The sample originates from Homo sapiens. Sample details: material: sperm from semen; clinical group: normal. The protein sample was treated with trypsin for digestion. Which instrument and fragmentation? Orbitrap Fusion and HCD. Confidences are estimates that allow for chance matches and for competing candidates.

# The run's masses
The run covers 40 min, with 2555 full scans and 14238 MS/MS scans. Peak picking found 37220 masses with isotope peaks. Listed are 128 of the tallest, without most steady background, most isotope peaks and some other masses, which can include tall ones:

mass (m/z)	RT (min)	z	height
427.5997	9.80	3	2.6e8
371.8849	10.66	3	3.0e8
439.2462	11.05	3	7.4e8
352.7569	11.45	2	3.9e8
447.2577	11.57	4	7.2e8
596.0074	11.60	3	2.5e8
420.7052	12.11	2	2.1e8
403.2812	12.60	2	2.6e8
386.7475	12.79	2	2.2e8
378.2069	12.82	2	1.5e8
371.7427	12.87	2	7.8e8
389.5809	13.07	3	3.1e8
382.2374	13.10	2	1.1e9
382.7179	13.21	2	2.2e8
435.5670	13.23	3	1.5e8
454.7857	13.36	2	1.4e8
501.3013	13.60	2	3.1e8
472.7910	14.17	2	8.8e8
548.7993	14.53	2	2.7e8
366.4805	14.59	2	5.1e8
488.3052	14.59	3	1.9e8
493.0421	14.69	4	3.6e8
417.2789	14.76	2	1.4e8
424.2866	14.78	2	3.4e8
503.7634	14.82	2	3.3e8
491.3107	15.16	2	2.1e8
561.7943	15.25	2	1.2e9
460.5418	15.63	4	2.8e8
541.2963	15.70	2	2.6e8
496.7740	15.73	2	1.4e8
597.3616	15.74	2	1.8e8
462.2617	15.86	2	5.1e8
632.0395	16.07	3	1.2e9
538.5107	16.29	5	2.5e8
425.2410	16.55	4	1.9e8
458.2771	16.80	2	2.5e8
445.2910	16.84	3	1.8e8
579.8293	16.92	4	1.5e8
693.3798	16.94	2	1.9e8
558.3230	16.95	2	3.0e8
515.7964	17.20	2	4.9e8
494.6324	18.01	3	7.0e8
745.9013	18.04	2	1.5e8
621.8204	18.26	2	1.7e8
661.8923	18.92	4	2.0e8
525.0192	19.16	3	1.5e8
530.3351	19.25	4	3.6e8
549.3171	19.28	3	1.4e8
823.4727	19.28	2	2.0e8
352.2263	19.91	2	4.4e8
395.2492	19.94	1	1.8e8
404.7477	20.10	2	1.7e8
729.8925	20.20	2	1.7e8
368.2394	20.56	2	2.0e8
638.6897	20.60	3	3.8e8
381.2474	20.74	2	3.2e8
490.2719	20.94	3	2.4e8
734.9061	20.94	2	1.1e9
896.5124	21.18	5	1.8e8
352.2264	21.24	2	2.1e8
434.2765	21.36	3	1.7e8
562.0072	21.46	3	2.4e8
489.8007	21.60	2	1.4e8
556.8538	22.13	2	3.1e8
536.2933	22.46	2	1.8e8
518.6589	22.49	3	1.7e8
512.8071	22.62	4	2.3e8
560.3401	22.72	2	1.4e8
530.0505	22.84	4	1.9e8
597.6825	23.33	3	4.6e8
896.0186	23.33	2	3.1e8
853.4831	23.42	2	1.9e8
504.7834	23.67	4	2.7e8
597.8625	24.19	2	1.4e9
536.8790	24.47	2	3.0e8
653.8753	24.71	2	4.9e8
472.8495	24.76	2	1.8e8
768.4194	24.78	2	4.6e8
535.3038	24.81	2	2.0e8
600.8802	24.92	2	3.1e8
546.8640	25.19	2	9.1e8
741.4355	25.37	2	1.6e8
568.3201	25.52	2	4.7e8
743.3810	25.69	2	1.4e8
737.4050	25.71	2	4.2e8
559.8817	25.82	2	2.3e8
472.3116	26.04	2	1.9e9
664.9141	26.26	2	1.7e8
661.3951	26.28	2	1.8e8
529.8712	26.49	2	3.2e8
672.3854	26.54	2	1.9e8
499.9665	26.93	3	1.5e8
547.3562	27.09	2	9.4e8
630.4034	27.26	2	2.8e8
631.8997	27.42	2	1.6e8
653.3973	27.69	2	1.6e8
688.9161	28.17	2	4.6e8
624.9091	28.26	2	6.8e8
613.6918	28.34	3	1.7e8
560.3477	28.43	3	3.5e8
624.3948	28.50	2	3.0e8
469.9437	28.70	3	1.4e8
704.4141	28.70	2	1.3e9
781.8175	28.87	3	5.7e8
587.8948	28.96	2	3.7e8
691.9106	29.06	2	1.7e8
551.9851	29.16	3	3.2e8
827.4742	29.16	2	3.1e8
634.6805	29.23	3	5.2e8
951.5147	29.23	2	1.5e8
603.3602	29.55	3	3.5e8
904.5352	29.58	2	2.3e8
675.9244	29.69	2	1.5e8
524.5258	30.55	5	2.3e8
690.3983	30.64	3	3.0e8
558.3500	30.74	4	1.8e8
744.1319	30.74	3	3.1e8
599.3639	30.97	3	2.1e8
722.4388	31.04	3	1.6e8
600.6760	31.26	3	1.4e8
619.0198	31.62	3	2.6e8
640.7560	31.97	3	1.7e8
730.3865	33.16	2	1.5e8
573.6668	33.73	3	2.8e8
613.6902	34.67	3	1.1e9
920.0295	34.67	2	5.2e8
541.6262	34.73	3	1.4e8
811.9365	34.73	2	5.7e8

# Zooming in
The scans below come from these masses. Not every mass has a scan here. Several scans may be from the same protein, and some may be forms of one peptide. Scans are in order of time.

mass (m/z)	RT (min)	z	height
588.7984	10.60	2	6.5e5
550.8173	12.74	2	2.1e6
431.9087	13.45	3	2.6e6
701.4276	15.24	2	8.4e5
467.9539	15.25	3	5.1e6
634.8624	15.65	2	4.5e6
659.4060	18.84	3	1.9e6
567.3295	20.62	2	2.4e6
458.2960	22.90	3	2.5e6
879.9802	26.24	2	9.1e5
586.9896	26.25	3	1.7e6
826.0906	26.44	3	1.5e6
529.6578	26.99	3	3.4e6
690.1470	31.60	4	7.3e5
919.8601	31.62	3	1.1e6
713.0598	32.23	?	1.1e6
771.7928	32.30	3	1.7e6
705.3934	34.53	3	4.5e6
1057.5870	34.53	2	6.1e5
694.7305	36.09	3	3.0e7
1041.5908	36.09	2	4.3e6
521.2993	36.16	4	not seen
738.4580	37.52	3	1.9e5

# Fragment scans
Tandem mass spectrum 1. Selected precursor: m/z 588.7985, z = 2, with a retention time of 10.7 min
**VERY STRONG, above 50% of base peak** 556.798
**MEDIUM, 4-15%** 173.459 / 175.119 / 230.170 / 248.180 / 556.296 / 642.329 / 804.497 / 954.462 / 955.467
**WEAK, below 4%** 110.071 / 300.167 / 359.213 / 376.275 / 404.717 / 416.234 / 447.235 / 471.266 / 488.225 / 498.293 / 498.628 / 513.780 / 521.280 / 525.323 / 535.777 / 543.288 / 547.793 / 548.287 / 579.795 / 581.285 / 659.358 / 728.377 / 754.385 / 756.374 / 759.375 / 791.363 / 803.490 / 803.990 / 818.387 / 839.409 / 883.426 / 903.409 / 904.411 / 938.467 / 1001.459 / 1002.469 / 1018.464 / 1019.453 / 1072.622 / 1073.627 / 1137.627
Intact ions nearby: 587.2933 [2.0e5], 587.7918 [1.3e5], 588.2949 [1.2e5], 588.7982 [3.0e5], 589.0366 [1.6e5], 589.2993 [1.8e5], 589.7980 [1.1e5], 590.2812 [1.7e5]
Candidate sequences:
* (tmt)-EGPENM(ox)VR: strong
Fragment matches: y1 175.12, tag ion 230.17, b1 359.21, b2 416.23, y4-CH4SO 471.27, p-CH4SO^2+ 556.80, p-H2O^2+ 579.80, b4 642.33, a5 728.38, y7-CH4SO 754.39, b5 756.37, y7 818.39, b6-CH4SO 839.41, b6 903.41, b7 1002.47

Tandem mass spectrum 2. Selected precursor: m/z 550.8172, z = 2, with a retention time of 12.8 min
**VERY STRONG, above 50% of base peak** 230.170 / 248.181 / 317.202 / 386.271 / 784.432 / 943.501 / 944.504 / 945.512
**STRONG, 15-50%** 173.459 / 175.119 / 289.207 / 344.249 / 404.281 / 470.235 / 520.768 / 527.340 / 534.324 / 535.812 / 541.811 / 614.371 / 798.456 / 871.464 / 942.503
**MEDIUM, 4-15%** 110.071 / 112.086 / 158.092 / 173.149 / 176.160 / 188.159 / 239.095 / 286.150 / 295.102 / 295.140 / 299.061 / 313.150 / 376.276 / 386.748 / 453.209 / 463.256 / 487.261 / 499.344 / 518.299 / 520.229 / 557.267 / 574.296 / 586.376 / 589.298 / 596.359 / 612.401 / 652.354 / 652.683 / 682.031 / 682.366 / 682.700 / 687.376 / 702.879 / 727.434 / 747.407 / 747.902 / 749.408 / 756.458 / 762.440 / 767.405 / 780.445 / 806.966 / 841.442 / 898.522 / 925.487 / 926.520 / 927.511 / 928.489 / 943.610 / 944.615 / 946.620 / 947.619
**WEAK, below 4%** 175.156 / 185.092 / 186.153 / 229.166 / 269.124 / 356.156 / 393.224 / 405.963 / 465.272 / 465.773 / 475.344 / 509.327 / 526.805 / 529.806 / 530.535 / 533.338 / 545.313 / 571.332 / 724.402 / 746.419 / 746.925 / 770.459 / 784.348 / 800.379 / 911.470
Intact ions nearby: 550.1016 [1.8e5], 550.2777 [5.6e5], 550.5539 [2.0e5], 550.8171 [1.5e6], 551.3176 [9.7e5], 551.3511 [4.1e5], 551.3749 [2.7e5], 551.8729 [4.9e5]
Candidate sequences:
* (tmt)-SPISPSQR: very strong
Fragment matches: R-NH3 immonium 112.09, y1-NH3 158.09, y1 175.12, tag ion 230.17, y2-NH3 286.15, a1 289.21, internal PSQ-H2O 295.14, internal PSQ 313.15, b1 317.20, y4-NH3 470.24, y4 487.26, a3 499.34, b3-H2O 509.33, b3 527.34, p-H2O^2+ 541.81, y5-NH3 557.27, y5 574.30, a4 586.38, b4-H2O 596.36, b4 614.37, y6 687.38, y7-NH3 767.41, a6 770.46, b6-H2O 780.45, y7 784.43, b6 798.46, a7 898.52, b7 926.52

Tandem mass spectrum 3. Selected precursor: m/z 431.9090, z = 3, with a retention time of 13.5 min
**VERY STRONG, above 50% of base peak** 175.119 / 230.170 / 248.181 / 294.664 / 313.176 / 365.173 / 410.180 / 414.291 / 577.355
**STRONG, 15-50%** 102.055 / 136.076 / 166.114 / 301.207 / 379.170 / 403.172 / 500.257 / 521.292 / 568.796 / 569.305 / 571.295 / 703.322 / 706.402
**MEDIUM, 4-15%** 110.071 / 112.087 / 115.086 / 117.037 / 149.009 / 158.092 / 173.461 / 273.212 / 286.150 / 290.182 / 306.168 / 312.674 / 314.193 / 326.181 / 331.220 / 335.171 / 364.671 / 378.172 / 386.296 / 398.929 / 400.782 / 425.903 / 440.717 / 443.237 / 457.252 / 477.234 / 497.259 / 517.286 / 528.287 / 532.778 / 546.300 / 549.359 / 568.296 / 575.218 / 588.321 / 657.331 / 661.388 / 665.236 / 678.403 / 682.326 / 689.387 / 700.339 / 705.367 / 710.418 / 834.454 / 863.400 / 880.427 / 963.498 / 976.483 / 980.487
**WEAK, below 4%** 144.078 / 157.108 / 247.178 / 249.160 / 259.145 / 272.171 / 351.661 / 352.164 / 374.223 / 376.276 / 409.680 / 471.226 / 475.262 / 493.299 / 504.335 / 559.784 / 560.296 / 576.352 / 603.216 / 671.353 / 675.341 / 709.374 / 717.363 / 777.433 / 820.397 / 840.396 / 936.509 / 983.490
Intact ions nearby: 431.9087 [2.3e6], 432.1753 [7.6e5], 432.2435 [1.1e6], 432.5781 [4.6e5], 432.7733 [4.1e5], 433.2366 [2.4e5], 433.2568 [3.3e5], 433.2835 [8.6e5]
Candidate sequences:
* (tmt)-ALYEAGERR: very strong
Fragment matches: E immonium 102.06, R-NH3 immonium 112.09, Y immonium 136.08, y1-H2O 157.11, y1-NH3 158.09, y2^2+ 166.11, y1 175.12, tag ion 230.17, y4^2+ 259.15, a1 273.21, y5-NH3^2+ 286.15, y5^2+ 294.66, b1 301.21, y2-NH3 314.19, y2 331.22, a2 386.30, b2 414.29, p-H2O^3+ 425.90, y7^2+ 440.72, y3-NH3 443.24, internal LYEA 477.23, y8^2+ 497.26, y4-NH3 500.26, y4 517.29, a3 549.36, y5-NH3 571.30, b3 577.36, y5 588.32, a4 678.40, y6-NH3 700.34, b4 706.40, y6 717.36, b5 777.43, b6 834.45, y7-NH3 863.40, y7 880.43, b7 963.50, y8-NH3 976.48

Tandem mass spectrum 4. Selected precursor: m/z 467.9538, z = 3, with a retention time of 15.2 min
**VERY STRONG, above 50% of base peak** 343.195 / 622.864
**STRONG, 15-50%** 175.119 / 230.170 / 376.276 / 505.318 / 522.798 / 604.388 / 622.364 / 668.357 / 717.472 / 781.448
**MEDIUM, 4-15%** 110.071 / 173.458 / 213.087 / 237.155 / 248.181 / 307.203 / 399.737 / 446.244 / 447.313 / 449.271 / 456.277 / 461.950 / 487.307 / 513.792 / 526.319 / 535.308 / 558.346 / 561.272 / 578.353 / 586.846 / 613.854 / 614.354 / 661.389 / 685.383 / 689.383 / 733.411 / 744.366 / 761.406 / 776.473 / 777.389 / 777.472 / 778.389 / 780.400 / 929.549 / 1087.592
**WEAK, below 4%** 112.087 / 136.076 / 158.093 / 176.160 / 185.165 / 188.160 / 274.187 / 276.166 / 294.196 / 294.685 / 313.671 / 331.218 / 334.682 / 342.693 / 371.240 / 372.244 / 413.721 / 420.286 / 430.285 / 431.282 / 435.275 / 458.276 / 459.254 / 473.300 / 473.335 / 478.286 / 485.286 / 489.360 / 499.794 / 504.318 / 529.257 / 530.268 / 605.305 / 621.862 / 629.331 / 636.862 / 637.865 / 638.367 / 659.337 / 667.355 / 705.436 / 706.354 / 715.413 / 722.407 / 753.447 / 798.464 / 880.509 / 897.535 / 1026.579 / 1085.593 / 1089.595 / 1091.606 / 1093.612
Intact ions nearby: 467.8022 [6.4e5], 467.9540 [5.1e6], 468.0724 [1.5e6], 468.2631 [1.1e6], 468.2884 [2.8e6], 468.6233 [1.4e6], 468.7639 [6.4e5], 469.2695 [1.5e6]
Candidate sequences:
* (tmt)-SRPDLVEK(tmt): very strong
Fragment matches: R-NH3 immonium 112.09, internal PD 213.09, tag ion 230.17, b2^2+ 237.16, b4-NH3^2+ 334.68, b4^2+ 343.20, y1 376.28, b5^2+ 399.74, b6^2+ 449.27, b2-NH3 456.28, p-H2O^3+ 461.95, b2 473.30, y2-H2O 487.31, y2 505.32, b7^2+ 513.79, y3 604.39, b4-NH3 668.36, b4 685.38, y4 717.47, b5-NH3 781.45, b5 798.46, b6-NH3 880.51, b6 897.54, y6 929.55, b7 1026.58
Probably co-isolated: (tmt)-AAPGYHMAK(tmt), 3+, precursor 468.60. Ions: b2 372.24, y2 447.31, b4 526.32, y3 578.35, b5 689.38, y4 715.41

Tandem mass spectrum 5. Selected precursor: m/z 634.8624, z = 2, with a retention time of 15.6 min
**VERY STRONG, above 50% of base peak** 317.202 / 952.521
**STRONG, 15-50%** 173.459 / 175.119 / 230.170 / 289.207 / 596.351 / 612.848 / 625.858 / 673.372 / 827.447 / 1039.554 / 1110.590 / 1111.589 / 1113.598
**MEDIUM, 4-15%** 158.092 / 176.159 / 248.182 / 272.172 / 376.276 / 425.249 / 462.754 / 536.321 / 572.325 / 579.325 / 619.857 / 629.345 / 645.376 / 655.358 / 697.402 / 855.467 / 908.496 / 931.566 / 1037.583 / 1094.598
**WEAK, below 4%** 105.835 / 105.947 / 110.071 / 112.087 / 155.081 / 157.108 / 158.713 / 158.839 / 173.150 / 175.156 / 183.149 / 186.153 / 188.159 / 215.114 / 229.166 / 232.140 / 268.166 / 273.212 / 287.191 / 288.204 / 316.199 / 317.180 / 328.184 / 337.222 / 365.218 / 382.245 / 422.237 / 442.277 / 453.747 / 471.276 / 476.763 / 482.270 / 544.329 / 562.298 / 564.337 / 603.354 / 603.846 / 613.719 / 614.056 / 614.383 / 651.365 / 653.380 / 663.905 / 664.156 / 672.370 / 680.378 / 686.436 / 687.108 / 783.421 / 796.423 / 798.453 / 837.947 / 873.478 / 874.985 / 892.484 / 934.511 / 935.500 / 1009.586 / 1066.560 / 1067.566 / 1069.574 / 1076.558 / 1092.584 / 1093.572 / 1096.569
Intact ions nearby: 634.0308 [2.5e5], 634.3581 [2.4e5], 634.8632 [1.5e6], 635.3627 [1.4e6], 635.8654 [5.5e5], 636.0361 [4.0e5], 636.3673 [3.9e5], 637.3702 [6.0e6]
Candidate sequences:
* (tmt)-SPGTTPGPLGR: very strong
Fragment matches: R-NH3 immonium 112.09, internal PG 155.08, y1-H2O 157.11, y1-NH3 158.09, y1 175.12, y2-NH3 215.11, tag ion 230.17, y2 232.14, internal GPL 268.17, a1 289.21, b1 317.20, internal PGPL 365.22, internal PGPLG 422.24, y4-NH3 425.25, y4 442.28, b3 471.28, y10^2+ 476.76, y5-NH3 482.27, a4 544.33, b4 572.33, y6-NH3 579.33, y6 596.35, p-H2O^2+ 625.86, a5 645.38, b5-H2O 655.36, b5 673.37, y7-NH3 680.38, y7 697.40, y8 798.45, b7 827.45, y9 855.47, y10-H2O 934.51, y10-NH3 935.50, y10 952.52, a9 1009.59, b9 1037.58, b10 1094.60

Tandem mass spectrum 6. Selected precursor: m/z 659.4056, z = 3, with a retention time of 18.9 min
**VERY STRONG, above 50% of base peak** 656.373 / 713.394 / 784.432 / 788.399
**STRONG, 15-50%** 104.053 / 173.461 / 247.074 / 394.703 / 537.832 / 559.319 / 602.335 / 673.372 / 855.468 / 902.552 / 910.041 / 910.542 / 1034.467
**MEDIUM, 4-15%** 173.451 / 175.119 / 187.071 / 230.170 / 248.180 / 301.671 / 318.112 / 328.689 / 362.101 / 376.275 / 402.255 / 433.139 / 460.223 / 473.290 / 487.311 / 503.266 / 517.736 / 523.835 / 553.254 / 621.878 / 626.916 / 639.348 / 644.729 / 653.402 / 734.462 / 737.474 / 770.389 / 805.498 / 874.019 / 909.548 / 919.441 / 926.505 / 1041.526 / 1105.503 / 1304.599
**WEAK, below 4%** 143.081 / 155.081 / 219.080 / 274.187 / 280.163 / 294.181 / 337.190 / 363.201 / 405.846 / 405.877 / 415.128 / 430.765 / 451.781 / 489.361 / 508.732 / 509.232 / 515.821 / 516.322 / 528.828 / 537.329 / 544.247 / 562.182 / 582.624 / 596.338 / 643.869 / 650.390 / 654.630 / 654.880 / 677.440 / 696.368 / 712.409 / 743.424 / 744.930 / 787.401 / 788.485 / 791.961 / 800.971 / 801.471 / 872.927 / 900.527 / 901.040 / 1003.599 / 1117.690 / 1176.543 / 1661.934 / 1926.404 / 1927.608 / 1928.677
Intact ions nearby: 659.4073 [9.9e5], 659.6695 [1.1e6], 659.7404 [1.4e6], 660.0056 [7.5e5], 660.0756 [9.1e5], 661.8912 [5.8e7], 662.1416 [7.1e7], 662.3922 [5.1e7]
Candidate sequences:
* (tmt)-SADK(tmt)LTPAGSTIK(tmt): strong
Fragment matches: tag ion 230.17, y1 376.28, b4^2+ 430.77, y7^2+ 451.78, b5^2+ 487.31, y2 489.36, b3 503.27, b6-H2O^2+ 528.83, b6^2+ 537.83, b8^2+ 621.88, b9^2+ 650.39, p-H2O^3+ 653.40, y4 677.44, y5 734.46, y10^2+ 737.47, b12-H2O^2+ 791.96, b12^2+ 800.97, b12^2+ M+1 801.47, y6 805.50, y7 902.55, y8 1003.60

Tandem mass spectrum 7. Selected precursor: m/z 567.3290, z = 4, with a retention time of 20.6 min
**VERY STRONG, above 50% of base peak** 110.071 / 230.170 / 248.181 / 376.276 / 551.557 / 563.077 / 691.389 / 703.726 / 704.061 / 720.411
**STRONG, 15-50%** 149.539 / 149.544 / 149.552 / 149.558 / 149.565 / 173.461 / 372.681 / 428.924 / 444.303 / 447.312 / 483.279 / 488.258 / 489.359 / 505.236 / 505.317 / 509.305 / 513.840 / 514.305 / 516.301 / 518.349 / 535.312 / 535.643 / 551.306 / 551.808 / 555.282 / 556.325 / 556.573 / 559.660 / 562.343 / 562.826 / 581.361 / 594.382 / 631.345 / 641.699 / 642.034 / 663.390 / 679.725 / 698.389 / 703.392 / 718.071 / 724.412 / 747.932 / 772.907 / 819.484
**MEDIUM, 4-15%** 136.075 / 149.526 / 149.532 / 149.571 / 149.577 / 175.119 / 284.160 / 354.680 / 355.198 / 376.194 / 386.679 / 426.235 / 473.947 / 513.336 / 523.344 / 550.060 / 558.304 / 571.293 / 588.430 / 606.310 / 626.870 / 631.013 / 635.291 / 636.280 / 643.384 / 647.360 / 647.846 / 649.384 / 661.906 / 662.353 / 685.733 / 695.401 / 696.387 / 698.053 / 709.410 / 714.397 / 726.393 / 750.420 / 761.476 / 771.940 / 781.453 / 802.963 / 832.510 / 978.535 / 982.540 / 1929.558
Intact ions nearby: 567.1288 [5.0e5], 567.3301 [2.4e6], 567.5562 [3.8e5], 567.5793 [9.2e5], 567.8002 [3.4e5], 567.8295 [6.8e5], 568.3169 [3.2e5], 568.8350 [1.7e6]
Candidate sequences: unknown

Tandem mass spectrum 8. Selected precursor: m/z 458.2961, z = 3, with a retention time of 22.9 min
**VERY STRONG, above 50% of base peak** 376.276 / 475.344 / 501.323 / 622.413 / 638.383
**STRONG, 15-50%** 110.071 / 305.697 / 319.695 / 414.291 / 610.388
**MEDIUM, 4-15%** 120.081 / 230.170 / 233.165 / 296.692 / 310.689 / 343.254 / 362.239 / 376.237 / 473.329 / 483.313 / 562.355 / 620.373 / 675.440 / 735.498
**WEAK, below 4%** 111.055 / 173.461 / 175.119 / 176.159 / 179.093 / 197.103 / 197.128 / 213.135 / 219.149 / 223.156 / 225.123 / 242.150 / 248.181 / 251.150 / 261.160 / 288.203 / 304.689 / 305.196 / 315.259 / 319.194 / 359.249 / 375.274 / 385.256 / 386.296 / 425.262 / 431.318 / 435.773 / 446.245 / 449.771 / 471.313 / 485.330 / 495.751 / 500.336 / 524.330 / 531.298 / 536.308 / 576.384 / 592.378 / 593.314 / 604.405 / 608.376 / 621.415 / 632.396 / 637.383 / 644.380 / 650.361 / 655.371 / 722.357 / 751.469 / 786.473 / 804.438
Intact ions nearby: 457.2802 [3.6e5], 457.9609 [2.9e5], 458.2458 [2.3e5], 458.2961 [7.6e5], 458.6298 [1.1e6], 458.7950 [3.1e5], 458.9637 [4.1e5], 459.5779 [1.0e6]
Candidate sequences:
* (tmt)-LASHIFVK(tmt): very strong
Fragment matches: H immonium 110.07, F immonium 120.08, internal HI-CO 223.16, tag ion 230.17, internal IF-CO 233.17, internal HI 251.15, internal IF 261.16, b4-H2O^2+ 310.69, a1 315.26, b4^2+ 319.70, b1 343.25, y1-NH3 359.25, b5^2+ 376.24, y1 376.28, a2 386.30, b2 414.29, b6^2+ 449.77, a3 473.33, y2 475.34, b3-H2O 483.31, b3 501.32, y3-H2O 604.41, a4 610.39, b4-H2O 620.37, y3 622.41, b4 638.38, y4 735.50, b5 751.47

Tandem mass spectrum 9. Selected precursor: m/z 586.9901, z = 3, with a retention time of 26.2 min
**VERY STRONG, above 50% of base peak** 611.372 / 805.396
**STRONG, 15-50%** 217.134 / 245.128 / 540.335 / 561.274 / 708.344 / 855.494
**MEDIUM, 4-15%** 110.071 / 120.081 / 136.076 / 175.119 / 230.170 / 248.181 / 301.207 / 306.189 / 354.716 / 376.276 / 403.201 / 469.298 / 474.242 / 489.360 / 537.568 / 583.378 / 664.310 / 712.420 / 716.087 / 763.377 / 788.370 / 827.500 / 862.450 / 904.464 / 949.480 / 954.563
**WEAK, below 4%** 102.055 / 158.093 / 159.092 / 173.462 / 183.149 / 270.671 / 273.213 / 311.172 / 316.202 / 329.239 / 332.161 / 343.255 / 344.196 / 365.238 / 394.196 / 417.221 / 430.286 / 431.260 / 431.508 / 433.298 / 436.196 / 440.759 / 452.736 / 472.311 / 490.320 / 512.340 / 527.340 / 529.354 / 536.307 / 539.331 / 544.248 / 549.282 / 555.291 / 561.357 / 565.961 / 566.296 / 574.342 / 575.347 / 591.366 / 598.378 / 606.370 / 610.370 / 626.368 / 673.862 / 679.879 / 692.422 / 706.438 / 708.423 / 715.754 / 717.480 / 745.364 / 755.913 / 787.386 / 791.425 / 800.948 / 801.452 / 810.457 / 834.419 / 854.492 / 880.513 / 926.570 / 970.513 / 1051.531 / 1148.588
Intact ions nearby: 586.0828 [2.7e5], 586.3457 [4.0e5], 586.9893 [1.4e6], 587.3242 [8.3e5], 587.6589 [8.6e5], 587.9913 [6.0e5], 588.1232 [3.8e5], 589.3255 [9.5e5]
Candidate sequences:
* (tmt)-APAAAPFVPFSGGGQR: very strong
Fragment matches: F immonium 120.08, y1-NH3 158.09, y1 175.12, internal PF-CO 217.13, tag ion 230.17, internal PF 245.13, a1 273.21, b1 301.21, internal PAAA 311.17, internal PFS 332.16, internal PFV 344.20, y8-H2O^2+ 394.20, y8^2+ 403.20, y4 417.22, y9^2+ 452.74, b3 469.30, y5 474.24, a4 512.34, b4 540.34, y6-NH3 544.25, internal PAAAPF 555.29, y6 561.27, a5 583.38, b5 611.37, y7 708.34, b6 708.42, y8-H2O 787.39, y8-NH3 788.37, y8 805.40, a7 827.50, b7 855.49, y9 904.46, a8 926.57, b8 954.56, y10 1051.53, y11 1148.59

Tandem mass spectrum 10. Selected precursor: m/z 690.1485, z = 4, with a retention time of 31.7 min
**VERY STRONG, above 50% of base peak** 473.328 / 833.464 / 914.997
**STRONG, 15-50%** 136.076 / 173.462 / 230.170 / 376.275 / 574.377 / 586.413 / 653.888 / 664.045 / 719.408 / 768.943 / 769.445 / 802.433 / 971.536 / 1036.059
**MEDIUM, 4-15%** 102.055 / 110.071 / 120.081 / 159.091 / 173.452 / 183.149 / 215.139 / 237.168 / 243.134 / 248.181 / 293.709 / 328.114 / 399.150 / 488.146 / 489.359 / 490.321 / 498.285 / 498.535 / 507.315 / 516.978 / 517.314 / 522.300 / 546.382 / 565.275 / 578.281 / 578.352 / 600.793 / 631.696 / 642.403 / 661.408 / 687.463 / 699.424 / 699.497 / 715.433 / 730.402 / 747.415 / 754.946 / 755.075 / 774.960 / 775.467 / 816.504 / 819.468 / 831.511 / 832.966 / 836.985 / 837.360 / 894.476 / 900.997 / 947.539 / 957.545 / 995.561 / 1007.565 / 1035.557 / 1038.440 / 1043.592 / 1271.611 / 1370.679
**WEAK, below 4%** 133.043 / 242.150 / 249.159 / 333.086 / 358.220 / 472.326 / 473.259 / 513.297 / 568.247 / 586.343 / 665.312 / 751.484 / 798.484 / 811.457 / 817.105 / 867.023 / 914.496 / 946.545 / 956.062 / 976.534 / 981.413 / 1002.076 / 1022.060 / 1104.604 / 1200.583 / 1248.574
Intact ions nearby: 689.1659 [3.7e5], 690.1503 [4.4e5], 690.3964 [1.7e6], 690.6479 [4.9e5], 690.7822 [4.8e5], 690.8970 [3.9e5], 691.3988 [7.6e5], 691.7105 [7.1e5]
Candidate sequences:
* (tmt)-SVTIPRPTPQMVEYIELTPK(tmt): very strong
Fragment matches: E immonium 102.06, Y immonium 136.08, internal TI 215.14, tag ion 230.17, y2^2+ 237.17, internal IE 243.13, y1 376.28, y2 473.33, b3 517.31, y3 574.38, b10^2+ 653.89, y4 687.46, b11^2+ 719.41, b12^2+ 768.94, b12^2+ M+1 769.45, y5 816.50, b13^2+ 833.46, b14^2+ 915.00, b15^2+ 971.54, b16^2+ 1036.06
Probably co-isolated: (tmt)-ELGIC(cam)PDDAAVIPIK(tmt), 3+, precursor 690.40. Ions: y2 489.36, y3 586.41, b4 642.40, y4 699.50, b5 802.43, b9 1200.58, b10 1271.61, b11 1370.68

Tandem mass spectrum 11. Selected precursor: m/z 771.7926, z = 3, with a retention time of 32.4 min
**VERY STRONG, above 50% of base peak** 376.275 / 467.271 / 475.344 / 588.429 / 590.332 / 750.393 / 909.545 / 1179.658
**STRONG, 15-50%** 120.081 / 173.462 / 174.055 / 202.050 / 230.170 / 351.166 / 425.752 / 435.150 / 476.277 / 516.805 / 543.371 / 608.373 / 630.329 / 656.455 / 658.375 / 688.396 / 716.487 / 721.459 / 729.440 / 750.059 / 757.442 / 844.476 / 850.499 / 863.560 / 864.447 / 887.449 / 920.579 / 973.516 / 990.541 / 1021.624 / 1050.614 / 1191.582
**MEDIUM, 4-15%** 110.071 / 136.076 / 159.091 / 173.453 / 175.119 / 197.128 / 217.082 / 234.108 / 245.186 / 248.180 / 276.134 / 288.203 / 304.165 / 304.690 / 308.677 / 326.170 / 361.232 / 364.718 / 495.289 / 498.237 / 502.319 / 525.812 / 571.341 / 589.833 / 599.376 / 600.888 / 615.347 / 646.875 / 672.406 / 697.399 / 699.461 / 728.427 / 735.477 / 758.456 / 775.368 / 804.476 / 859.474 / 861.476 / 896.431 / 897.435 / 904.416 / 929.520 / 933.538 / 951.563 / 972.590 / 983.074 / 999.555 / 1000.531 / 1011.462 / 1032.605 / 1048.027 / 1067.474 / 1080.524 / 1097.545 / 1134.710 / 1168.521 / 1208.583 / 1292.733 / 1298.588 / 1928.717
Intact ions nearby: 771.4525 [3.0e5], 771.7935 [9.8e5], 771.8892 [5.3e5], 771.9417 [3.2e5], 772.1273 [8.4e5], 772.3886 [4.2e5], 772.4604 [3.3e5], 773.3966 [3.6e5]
Candidate sequences:
* (tmt)-HQILETVELTGFQIVK(tmt): very strong
Fragment matches: H immonium 110.07, F immonium 120.08, tag ion 230.17, internal FQ 276.13, b3^2+ 304.69, b4^2+ 361.23, y1 376.28, b5^2+ 425.75, b6-H2O^2+ 467.27, y2 475.34, b6^2+ 476.28, b2 495.29, b7-H2O^2+ 516.81, b7^2+ 525.81, y3 588.43, b8^2+ 590.33, b3 608.37, b9^2+ 646.88, b10-H2O^2+ 688.40, b10^2+ 697.40, y4-NH3 699.46, y4 716.49, b4 721.46, b5 850.50, y5 863.56, y6 920.58, b6-H2O 933.54, y7 1021.62, b7-H2O 1032.61, b7 1050.61, y8 1134.71, b8 1179.66, b9 1292.73
Probably co-isolated: (tmt)-SPTDWALFTYEGNSNDIR, 3+, precursor 772.38. Ions: y1 175.12, y2 288.20, b4 630.33, y7 775.37, b6 887.45, y8 904.42, b7 1000.53, y9 1067.47, y10 1168.52

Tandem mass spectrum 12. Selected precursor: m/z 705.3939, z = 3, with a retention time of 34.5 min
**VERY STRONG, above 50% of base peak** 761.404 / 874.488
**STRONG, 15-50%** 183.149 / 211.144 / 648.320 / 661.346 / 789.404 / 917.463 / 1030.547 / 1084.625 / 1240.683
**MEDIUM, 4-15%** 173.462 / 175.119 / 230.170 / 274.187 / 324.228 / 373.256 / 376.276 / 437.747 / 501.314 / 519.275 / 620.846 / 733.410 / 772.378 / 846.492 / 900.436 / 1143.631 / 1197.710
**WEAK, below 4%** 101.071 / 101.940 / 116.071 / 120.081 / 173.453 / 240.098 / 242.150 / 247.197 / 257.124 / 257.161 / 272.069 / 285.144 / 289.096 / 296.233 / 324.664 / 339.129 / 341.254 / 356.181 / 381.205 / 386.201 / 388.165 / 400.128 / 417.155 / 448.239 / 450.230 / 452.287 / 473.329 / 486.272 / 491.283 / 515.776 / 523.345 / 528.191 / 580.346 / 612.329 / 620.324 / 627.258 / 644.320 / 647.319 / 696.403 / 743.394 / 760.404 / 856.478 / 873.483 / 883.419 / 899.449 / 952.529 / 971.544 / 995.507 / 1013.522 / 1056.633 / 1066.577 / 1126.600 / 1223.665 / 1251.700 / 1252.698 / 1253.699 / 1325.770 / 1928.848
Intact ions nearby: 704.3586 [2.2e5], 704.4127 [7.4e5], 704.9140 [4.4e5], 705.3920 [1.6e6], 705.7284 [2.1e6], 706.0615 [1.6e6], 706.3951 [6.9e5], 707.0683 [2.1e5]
Candidate sequences:
* (tmt)-W(diox)AELLPLLQQC(cam)QVVR: strong
Fragment matches: Q immonium 101.07, y1 175.12, internal LP-CO 183.15, internal LP 211.14, tag ion 230.17, internal LQ 242.15, internal QQ 257.12, y2-NH3 257.16, y2 274.19, internal QC(cam) 289.10, internal LLP 324.23, y3 373.26, internal C(cam)QV 388.17, internal QQC(cam) 417.16, b1 448.24, internal PLLQ 452.29, a2 491.28, y4 501.31, y8^2+ 515.78, b2 519.28, internal PLLQQ 580.35, y10-NH3^2+ 612.33, a3 620.32, y10^2+ 620.85, y5-NH3 644.32, b3 648.32, y5 661.35, a4 733.41, b4-H2O 743.39, b4 761.40, y6-NH3 772.38, y6 789.40, a5 846.49, b5-H2O 856.48, b5 874.49, y7-NH3 900.44, y7 917.46, b6 971.54, y8-NH3 1013.52, y8 1030.55, a7 1056.63, b7 1084.63, y9-NH3 1126.60, y9 1143.63, b8 1197.71, y10-NH3 1223.67, y10 1240.68, b9 1325.77

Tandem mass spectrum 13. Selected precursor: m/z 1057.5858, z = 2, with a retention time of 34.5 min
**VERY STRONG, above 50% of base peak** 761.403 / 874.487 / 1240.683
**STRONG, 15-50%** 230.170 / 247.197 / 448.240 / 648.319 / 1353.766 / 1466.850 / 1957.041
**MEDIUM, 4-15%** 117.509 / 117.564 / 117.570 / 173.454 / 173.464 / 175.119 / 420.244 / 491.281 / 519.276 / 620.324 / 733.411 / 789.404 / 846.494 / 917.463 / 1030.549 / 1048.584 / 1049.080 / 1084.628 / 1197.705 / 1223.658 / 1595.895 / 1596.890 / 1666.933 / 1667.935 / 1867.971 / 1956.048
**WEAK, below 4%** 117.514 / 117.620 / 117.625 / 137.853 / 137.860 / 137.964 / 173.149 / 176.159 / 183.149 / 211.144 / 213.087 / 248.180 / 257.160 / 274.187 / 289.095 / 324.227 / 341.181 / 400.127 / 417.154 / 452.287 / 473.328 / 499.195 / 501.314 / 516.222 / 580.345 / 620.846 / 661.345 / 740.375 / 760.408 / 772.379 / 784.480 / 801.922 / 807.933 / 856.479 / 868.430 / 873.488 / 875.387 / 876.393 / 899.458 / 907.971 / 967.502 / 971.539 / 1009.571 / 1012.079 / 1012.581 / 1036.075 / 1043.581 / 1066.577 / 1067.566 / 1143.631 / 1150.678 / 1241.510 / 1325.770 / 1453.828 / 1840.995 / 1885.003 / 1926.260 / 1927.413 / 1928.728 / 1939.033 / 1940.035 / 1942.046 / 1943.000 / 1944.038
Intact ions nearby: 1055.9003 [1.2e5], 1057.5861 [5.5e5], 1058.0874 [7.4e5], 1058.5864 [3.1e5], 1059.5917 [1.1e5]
Same neutral mass as scan 12, in a different charge state and at about the same time. Recurring here: scan 12's y4, y5, y6, y7, y8, y9, y10 and y10^2+.
Candidate sequences:
* (tmt)-W(diox)AELLPLLQQC(cam)QVVR: strong
Fragment matches: y1 175.12, internal LP-CO 183.15, internal LP 211.14, tag ion 230.17, y2-NH3 257.16, y2 274.19, internal QC(cam) 289.10, internal LLP 324.23, internal QQC(cam) 417.15, a1 420.24, b1 448.24, internal PLLQ 452.29, a2 491.28, y4 501.31, internal QC(cam)QV 516.22, b2 519.28, internal PLLQQ 580.35, a3 620.32, y10^2+ 620.85, b3 648.32, y5 661.35, a4 733.41, internal PLLQQC(cam) 740.38, b4 761.40, y6-NH3 772.38, y6 789.40, a5 846.49, b5-H2O 856.48, b5 874.49, y7 917.46, b6 971.54, y8 1030.55, p-H2O^2+ 1048.58, p-NH3^2+ 1049.08, b7 1084.63, y9 1143.63, b8 1197.71, y10-NH3 1223.66, y10 1240.68, b9 1325.77, y11 1353.77, b10 1453.83, y12 1466.85, y13 1595.90, y13 M+1 1596.89, y14 1666.93, y14 M+1 1667.94, b13 1841.00, b14 1940.04

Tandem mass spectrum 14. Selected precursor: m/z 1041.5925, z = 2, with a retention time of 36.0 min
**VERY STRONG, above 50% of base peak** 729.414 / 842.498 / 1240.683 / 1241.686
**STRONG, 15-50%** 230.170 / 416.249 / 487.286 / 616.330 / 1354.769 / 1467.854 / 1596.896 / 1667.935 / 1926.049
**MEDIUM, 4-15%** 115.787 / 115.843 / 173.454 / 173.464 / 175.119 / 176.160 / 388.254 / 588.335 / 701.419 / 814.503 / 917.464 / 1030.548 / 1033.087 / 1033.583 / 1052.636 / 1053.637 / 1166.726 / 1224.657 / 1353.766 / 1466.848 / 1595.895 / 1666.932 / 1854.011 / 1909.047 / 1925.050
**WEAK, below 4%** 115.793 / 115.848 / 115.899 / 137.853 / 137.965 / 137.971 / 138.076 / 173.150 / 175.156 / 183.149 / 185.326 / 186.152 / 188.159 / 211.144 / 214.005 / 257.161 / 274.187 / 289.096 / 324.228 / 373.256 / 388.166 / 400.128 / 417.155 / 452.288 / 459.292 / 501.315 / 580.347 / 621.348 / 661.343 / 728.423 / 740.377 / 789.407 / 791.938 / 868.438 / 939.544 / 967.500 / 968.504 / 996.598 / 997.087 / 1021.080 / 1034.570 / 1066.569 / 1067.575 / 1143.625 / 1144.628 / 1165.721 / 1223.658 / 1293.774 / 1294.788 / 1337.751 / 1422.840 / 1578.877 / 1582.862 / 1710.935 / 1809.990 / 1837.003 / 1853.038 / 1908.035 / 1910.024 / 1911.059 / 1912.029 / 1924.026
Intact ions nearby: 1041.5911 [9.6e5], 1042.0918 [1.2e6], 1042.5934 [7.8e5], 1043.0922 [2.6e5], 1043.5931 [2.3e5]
Relative to scan 13, the neutral mass is about 31.99 Da lighter. The peaks in common include scan 13's y7, y8, y9, y10, y11, y12, y13 and y14. Moved by the same mass: that scan's b1 to 416.25, b2 to 487.29, b3 to 616.33, b4 to 729.41, b5 to 842.50.
Candidate sequences:
* (tmt)-WAELLPLLQQC(cam)QVVR: very strong
Fragment matches: y1 175.12, internal LP-CO 183.15, internal LP 211.14, tag ion 230.17, y2-NH3 257.16, y2 274.19, internal QC(cam) 289.10, internal LLP 324.23, y3 373.26, internal C(cam)QV 388.17, a1 388.25, b1 416.25, internal QQC(cam) 417.16, internal PLLQ 452.29, a2 459.29, b2 487.29, y4 501.32, internal PLLQQ 580.35, a3 588.34, b3 616.33, y5 661.34, a4 701.42, b4 729.41, internal PLLQQC(cam) 740.38, y6 789.41, a5 814.50, b5 842.50, y7 917.46, b6 939.54, y8 1030.55, b7 1052.64, b7 M+1 1053.64, y9 1143.63, b8 1165.72, y10-NH3 1223.66, y10 1240.68, b9 1293.77, y11 1353.77, y12 1466.85, y13-NH3 1578.88, y13 1595.90, y14 1666.93

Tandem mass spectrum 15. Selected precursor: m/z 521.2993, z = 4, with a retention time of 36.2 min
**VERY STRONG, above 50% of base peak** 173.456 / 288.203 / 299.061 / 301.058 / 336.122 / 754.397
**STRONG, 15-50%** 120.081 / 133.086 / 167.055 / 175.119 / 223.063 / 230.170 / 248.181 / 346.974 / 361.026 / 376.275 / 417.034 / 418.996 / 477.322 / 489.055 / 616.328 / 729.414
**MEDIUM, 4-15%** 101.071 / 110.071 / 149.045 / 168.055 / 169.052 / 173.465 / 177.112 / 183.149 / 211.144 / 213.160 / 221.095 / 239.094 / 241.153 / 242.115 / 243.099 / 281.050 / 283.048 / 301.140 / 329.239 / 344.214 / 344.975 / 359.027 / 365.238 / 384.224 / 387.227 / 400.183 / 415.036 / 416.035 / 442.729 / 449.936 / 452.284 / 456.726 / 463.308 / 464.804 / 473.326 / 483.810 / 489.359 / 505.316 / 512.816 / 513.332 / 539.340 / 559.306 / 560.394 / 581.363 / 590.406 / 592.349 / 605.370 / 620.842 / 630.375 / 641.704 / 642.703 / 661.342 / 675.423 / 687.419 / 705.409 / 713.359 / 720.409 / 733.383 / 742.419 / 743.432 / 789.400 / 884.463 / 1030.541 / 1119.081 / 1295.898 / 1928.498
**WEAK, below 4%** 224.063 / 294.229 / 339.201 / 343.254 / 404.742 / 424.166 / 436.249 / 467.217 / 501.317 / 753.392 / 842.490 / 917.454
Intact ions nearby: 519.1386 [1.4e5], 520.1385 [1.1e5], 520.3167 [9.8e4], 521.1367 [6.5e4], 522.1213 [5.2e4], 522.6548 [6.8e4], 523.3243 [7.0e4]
Same neutral mass as scan 14, in a different charge state and at about the same time. The peaks in common include that scan's b4, b5, y1, y4, y5, y6, y7 and y8.
Candidate sequences:
* (tmt)-WAELLPLLQQC(cam)QVVR: strong
Fragment matches: Q immonium 101.07, y1 175.12, tag ion 230.17, y4 501.32, b3 616.33, y10^2+ 620.84, y5 661.34, b4 729.41, y6 789.40, b5 842.49, y7 917.45, y8 1030.54

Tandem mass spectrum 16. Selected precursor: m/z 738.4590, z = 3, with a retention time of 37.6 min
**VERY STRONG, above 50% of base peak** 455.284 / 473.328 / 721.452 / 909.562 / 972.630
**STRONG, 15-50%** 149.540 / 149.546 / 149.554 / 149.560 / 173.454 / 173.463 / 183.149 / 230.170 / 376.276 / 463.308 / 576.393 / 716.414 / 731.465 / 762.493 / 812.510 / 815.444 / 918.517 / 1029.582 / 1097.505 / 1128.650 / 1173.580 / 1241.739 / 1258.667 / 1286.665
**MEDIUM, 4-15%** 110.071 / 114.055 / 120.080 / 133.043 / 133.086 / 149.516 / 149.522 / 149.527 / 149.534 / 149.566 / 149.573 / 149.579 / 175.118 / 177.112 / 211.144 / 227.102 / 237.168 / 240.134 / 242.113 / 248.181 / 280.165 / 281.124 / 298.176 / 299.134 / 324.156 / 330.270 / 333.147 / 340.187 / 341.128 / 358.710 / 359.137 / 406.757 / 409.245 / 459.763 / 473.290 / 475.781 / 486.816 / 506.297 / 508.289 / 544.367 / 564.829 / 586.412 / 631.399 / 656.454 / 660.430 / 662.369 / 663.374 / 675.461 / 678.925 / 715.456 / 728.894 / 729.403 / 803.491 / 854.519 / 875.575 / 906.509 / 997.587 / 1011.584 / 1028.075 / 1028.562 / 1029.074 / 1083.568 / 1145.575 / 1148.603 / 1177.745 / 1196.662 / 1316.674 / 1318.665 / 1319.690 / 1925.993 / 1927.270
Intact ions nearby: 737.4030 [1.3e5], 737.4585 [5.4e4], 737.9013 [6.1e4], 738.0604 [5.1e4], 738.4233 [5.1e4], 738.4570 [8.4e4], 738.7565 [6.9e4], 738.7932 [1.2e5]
Candidate sequences:
* (tmt)-LLSLM(ox)DPLLPLSVLSK(tmt): very strong
Fragment matches: tag ion 230.17, y1 376.28, y2 463.31, y7^2+ 486.82, y3 576.39, b4 656.45, y4 675.46, y5 762.49, b5 803.49, b6-CH4SO 854.52, y6 875.58, b6 918.52, y7 972.63, b8 1128.65, b9-CH4SO 1177.75, b9 1241.74

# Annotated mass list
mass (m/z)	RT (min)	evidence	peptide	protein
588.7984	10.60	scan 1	(tmt)-EGPENM(ox)VR	ASPSCR1
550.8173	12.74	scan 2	(tmt)-SPISPSQR	SPATA31H1
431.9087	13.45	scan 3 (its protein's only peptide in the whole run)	(tmt)-ALYEAGERR	ANXA1 (rests on one peptide)
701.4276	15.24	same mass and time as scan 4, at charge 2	(tmt)-SRPDLVEK(tmt)	SPATA31H1
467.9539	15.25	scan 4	(tmt)-SRPDLVEK(tmt)	SPATA31H1
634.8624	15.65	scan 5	(tmt)-SPGTTPGPLGR	SPATA31H1
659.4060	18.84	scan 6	(tmt)-SADK(tmt)LTPAGSTIK(tmt)	SPATA31H1
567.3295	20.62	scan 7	no label	-
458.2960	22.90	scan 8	(tmt)-LASHIFVK(tmt)	TJP1
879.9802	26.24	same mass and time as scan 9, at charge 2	(tmt)-APAAAPFVPFSGGGQR	ASPSCR1
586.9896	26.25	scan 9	(tmt)-APAAAPFVPFSGGGQR	ASPSCR1
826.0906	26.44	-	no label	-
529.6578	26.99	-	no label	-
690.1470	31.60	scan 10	(tmt)-SVTIPRPTPQMVEYIELTPK(tmt)	SPATA31H1
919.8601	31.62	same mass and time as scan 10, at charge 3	(tmt)-SVTIPRPTPQMVEYIELTPK(tmt)	SPATA31H1
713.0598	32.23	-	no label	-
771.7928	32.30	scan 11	(tmt)-HQILETVELTGFQIVK(tmt)	SPATA31H1
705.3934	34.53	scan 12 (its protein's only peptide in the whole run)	(tmt)-W(diox)AELLPLLQQC(cam)QVVR	RNH1 (rests on one peptide)
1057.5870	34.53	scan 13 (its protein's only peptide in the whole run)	(tmt)-W(diox)AELLPLLQQC(cam)QVVR	RNH1 (rests on one peptide)
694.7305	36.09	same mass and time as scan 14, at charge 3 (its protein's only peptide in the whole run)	(tmt)-WAELLPLLQQC(cam)QVVR	RNH1 (rests on one peptide)
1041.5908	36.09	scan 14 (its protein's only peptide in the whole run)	(tmt)-WAELLPLLQQC(cam)QVVR	RNH1 (rests on one peptide)
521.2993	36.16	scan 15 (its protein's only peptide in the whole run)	(tmt)-WAELLPLLQQC(cam)QVVR	RNH1 (rests on one peptide)
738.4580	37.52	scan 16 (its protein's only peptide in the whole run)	(tmt)-LLSLM(ox)DPLLPLSVLSK(tmt)	LIPE (rests on one peptide)

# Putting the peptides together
- Scans 1 and 9: 2 peptides of Tether containing UBX domain for GLUT4 (ASPSCR1, Q9BZE9). These scans cover residues 86-93 and 236-251 of its 553 residues.
- Scans 2, 4, 5, 6, 10 and 11: 6 peptides of Spermatogenesis-associated protein 31H1 (SPATA31H1, Q68DN1). These scans cover residues 460-470, 526-545, 574-589, 1192-1199, 1238-1245 and 1411-1423 of its 1984 residues.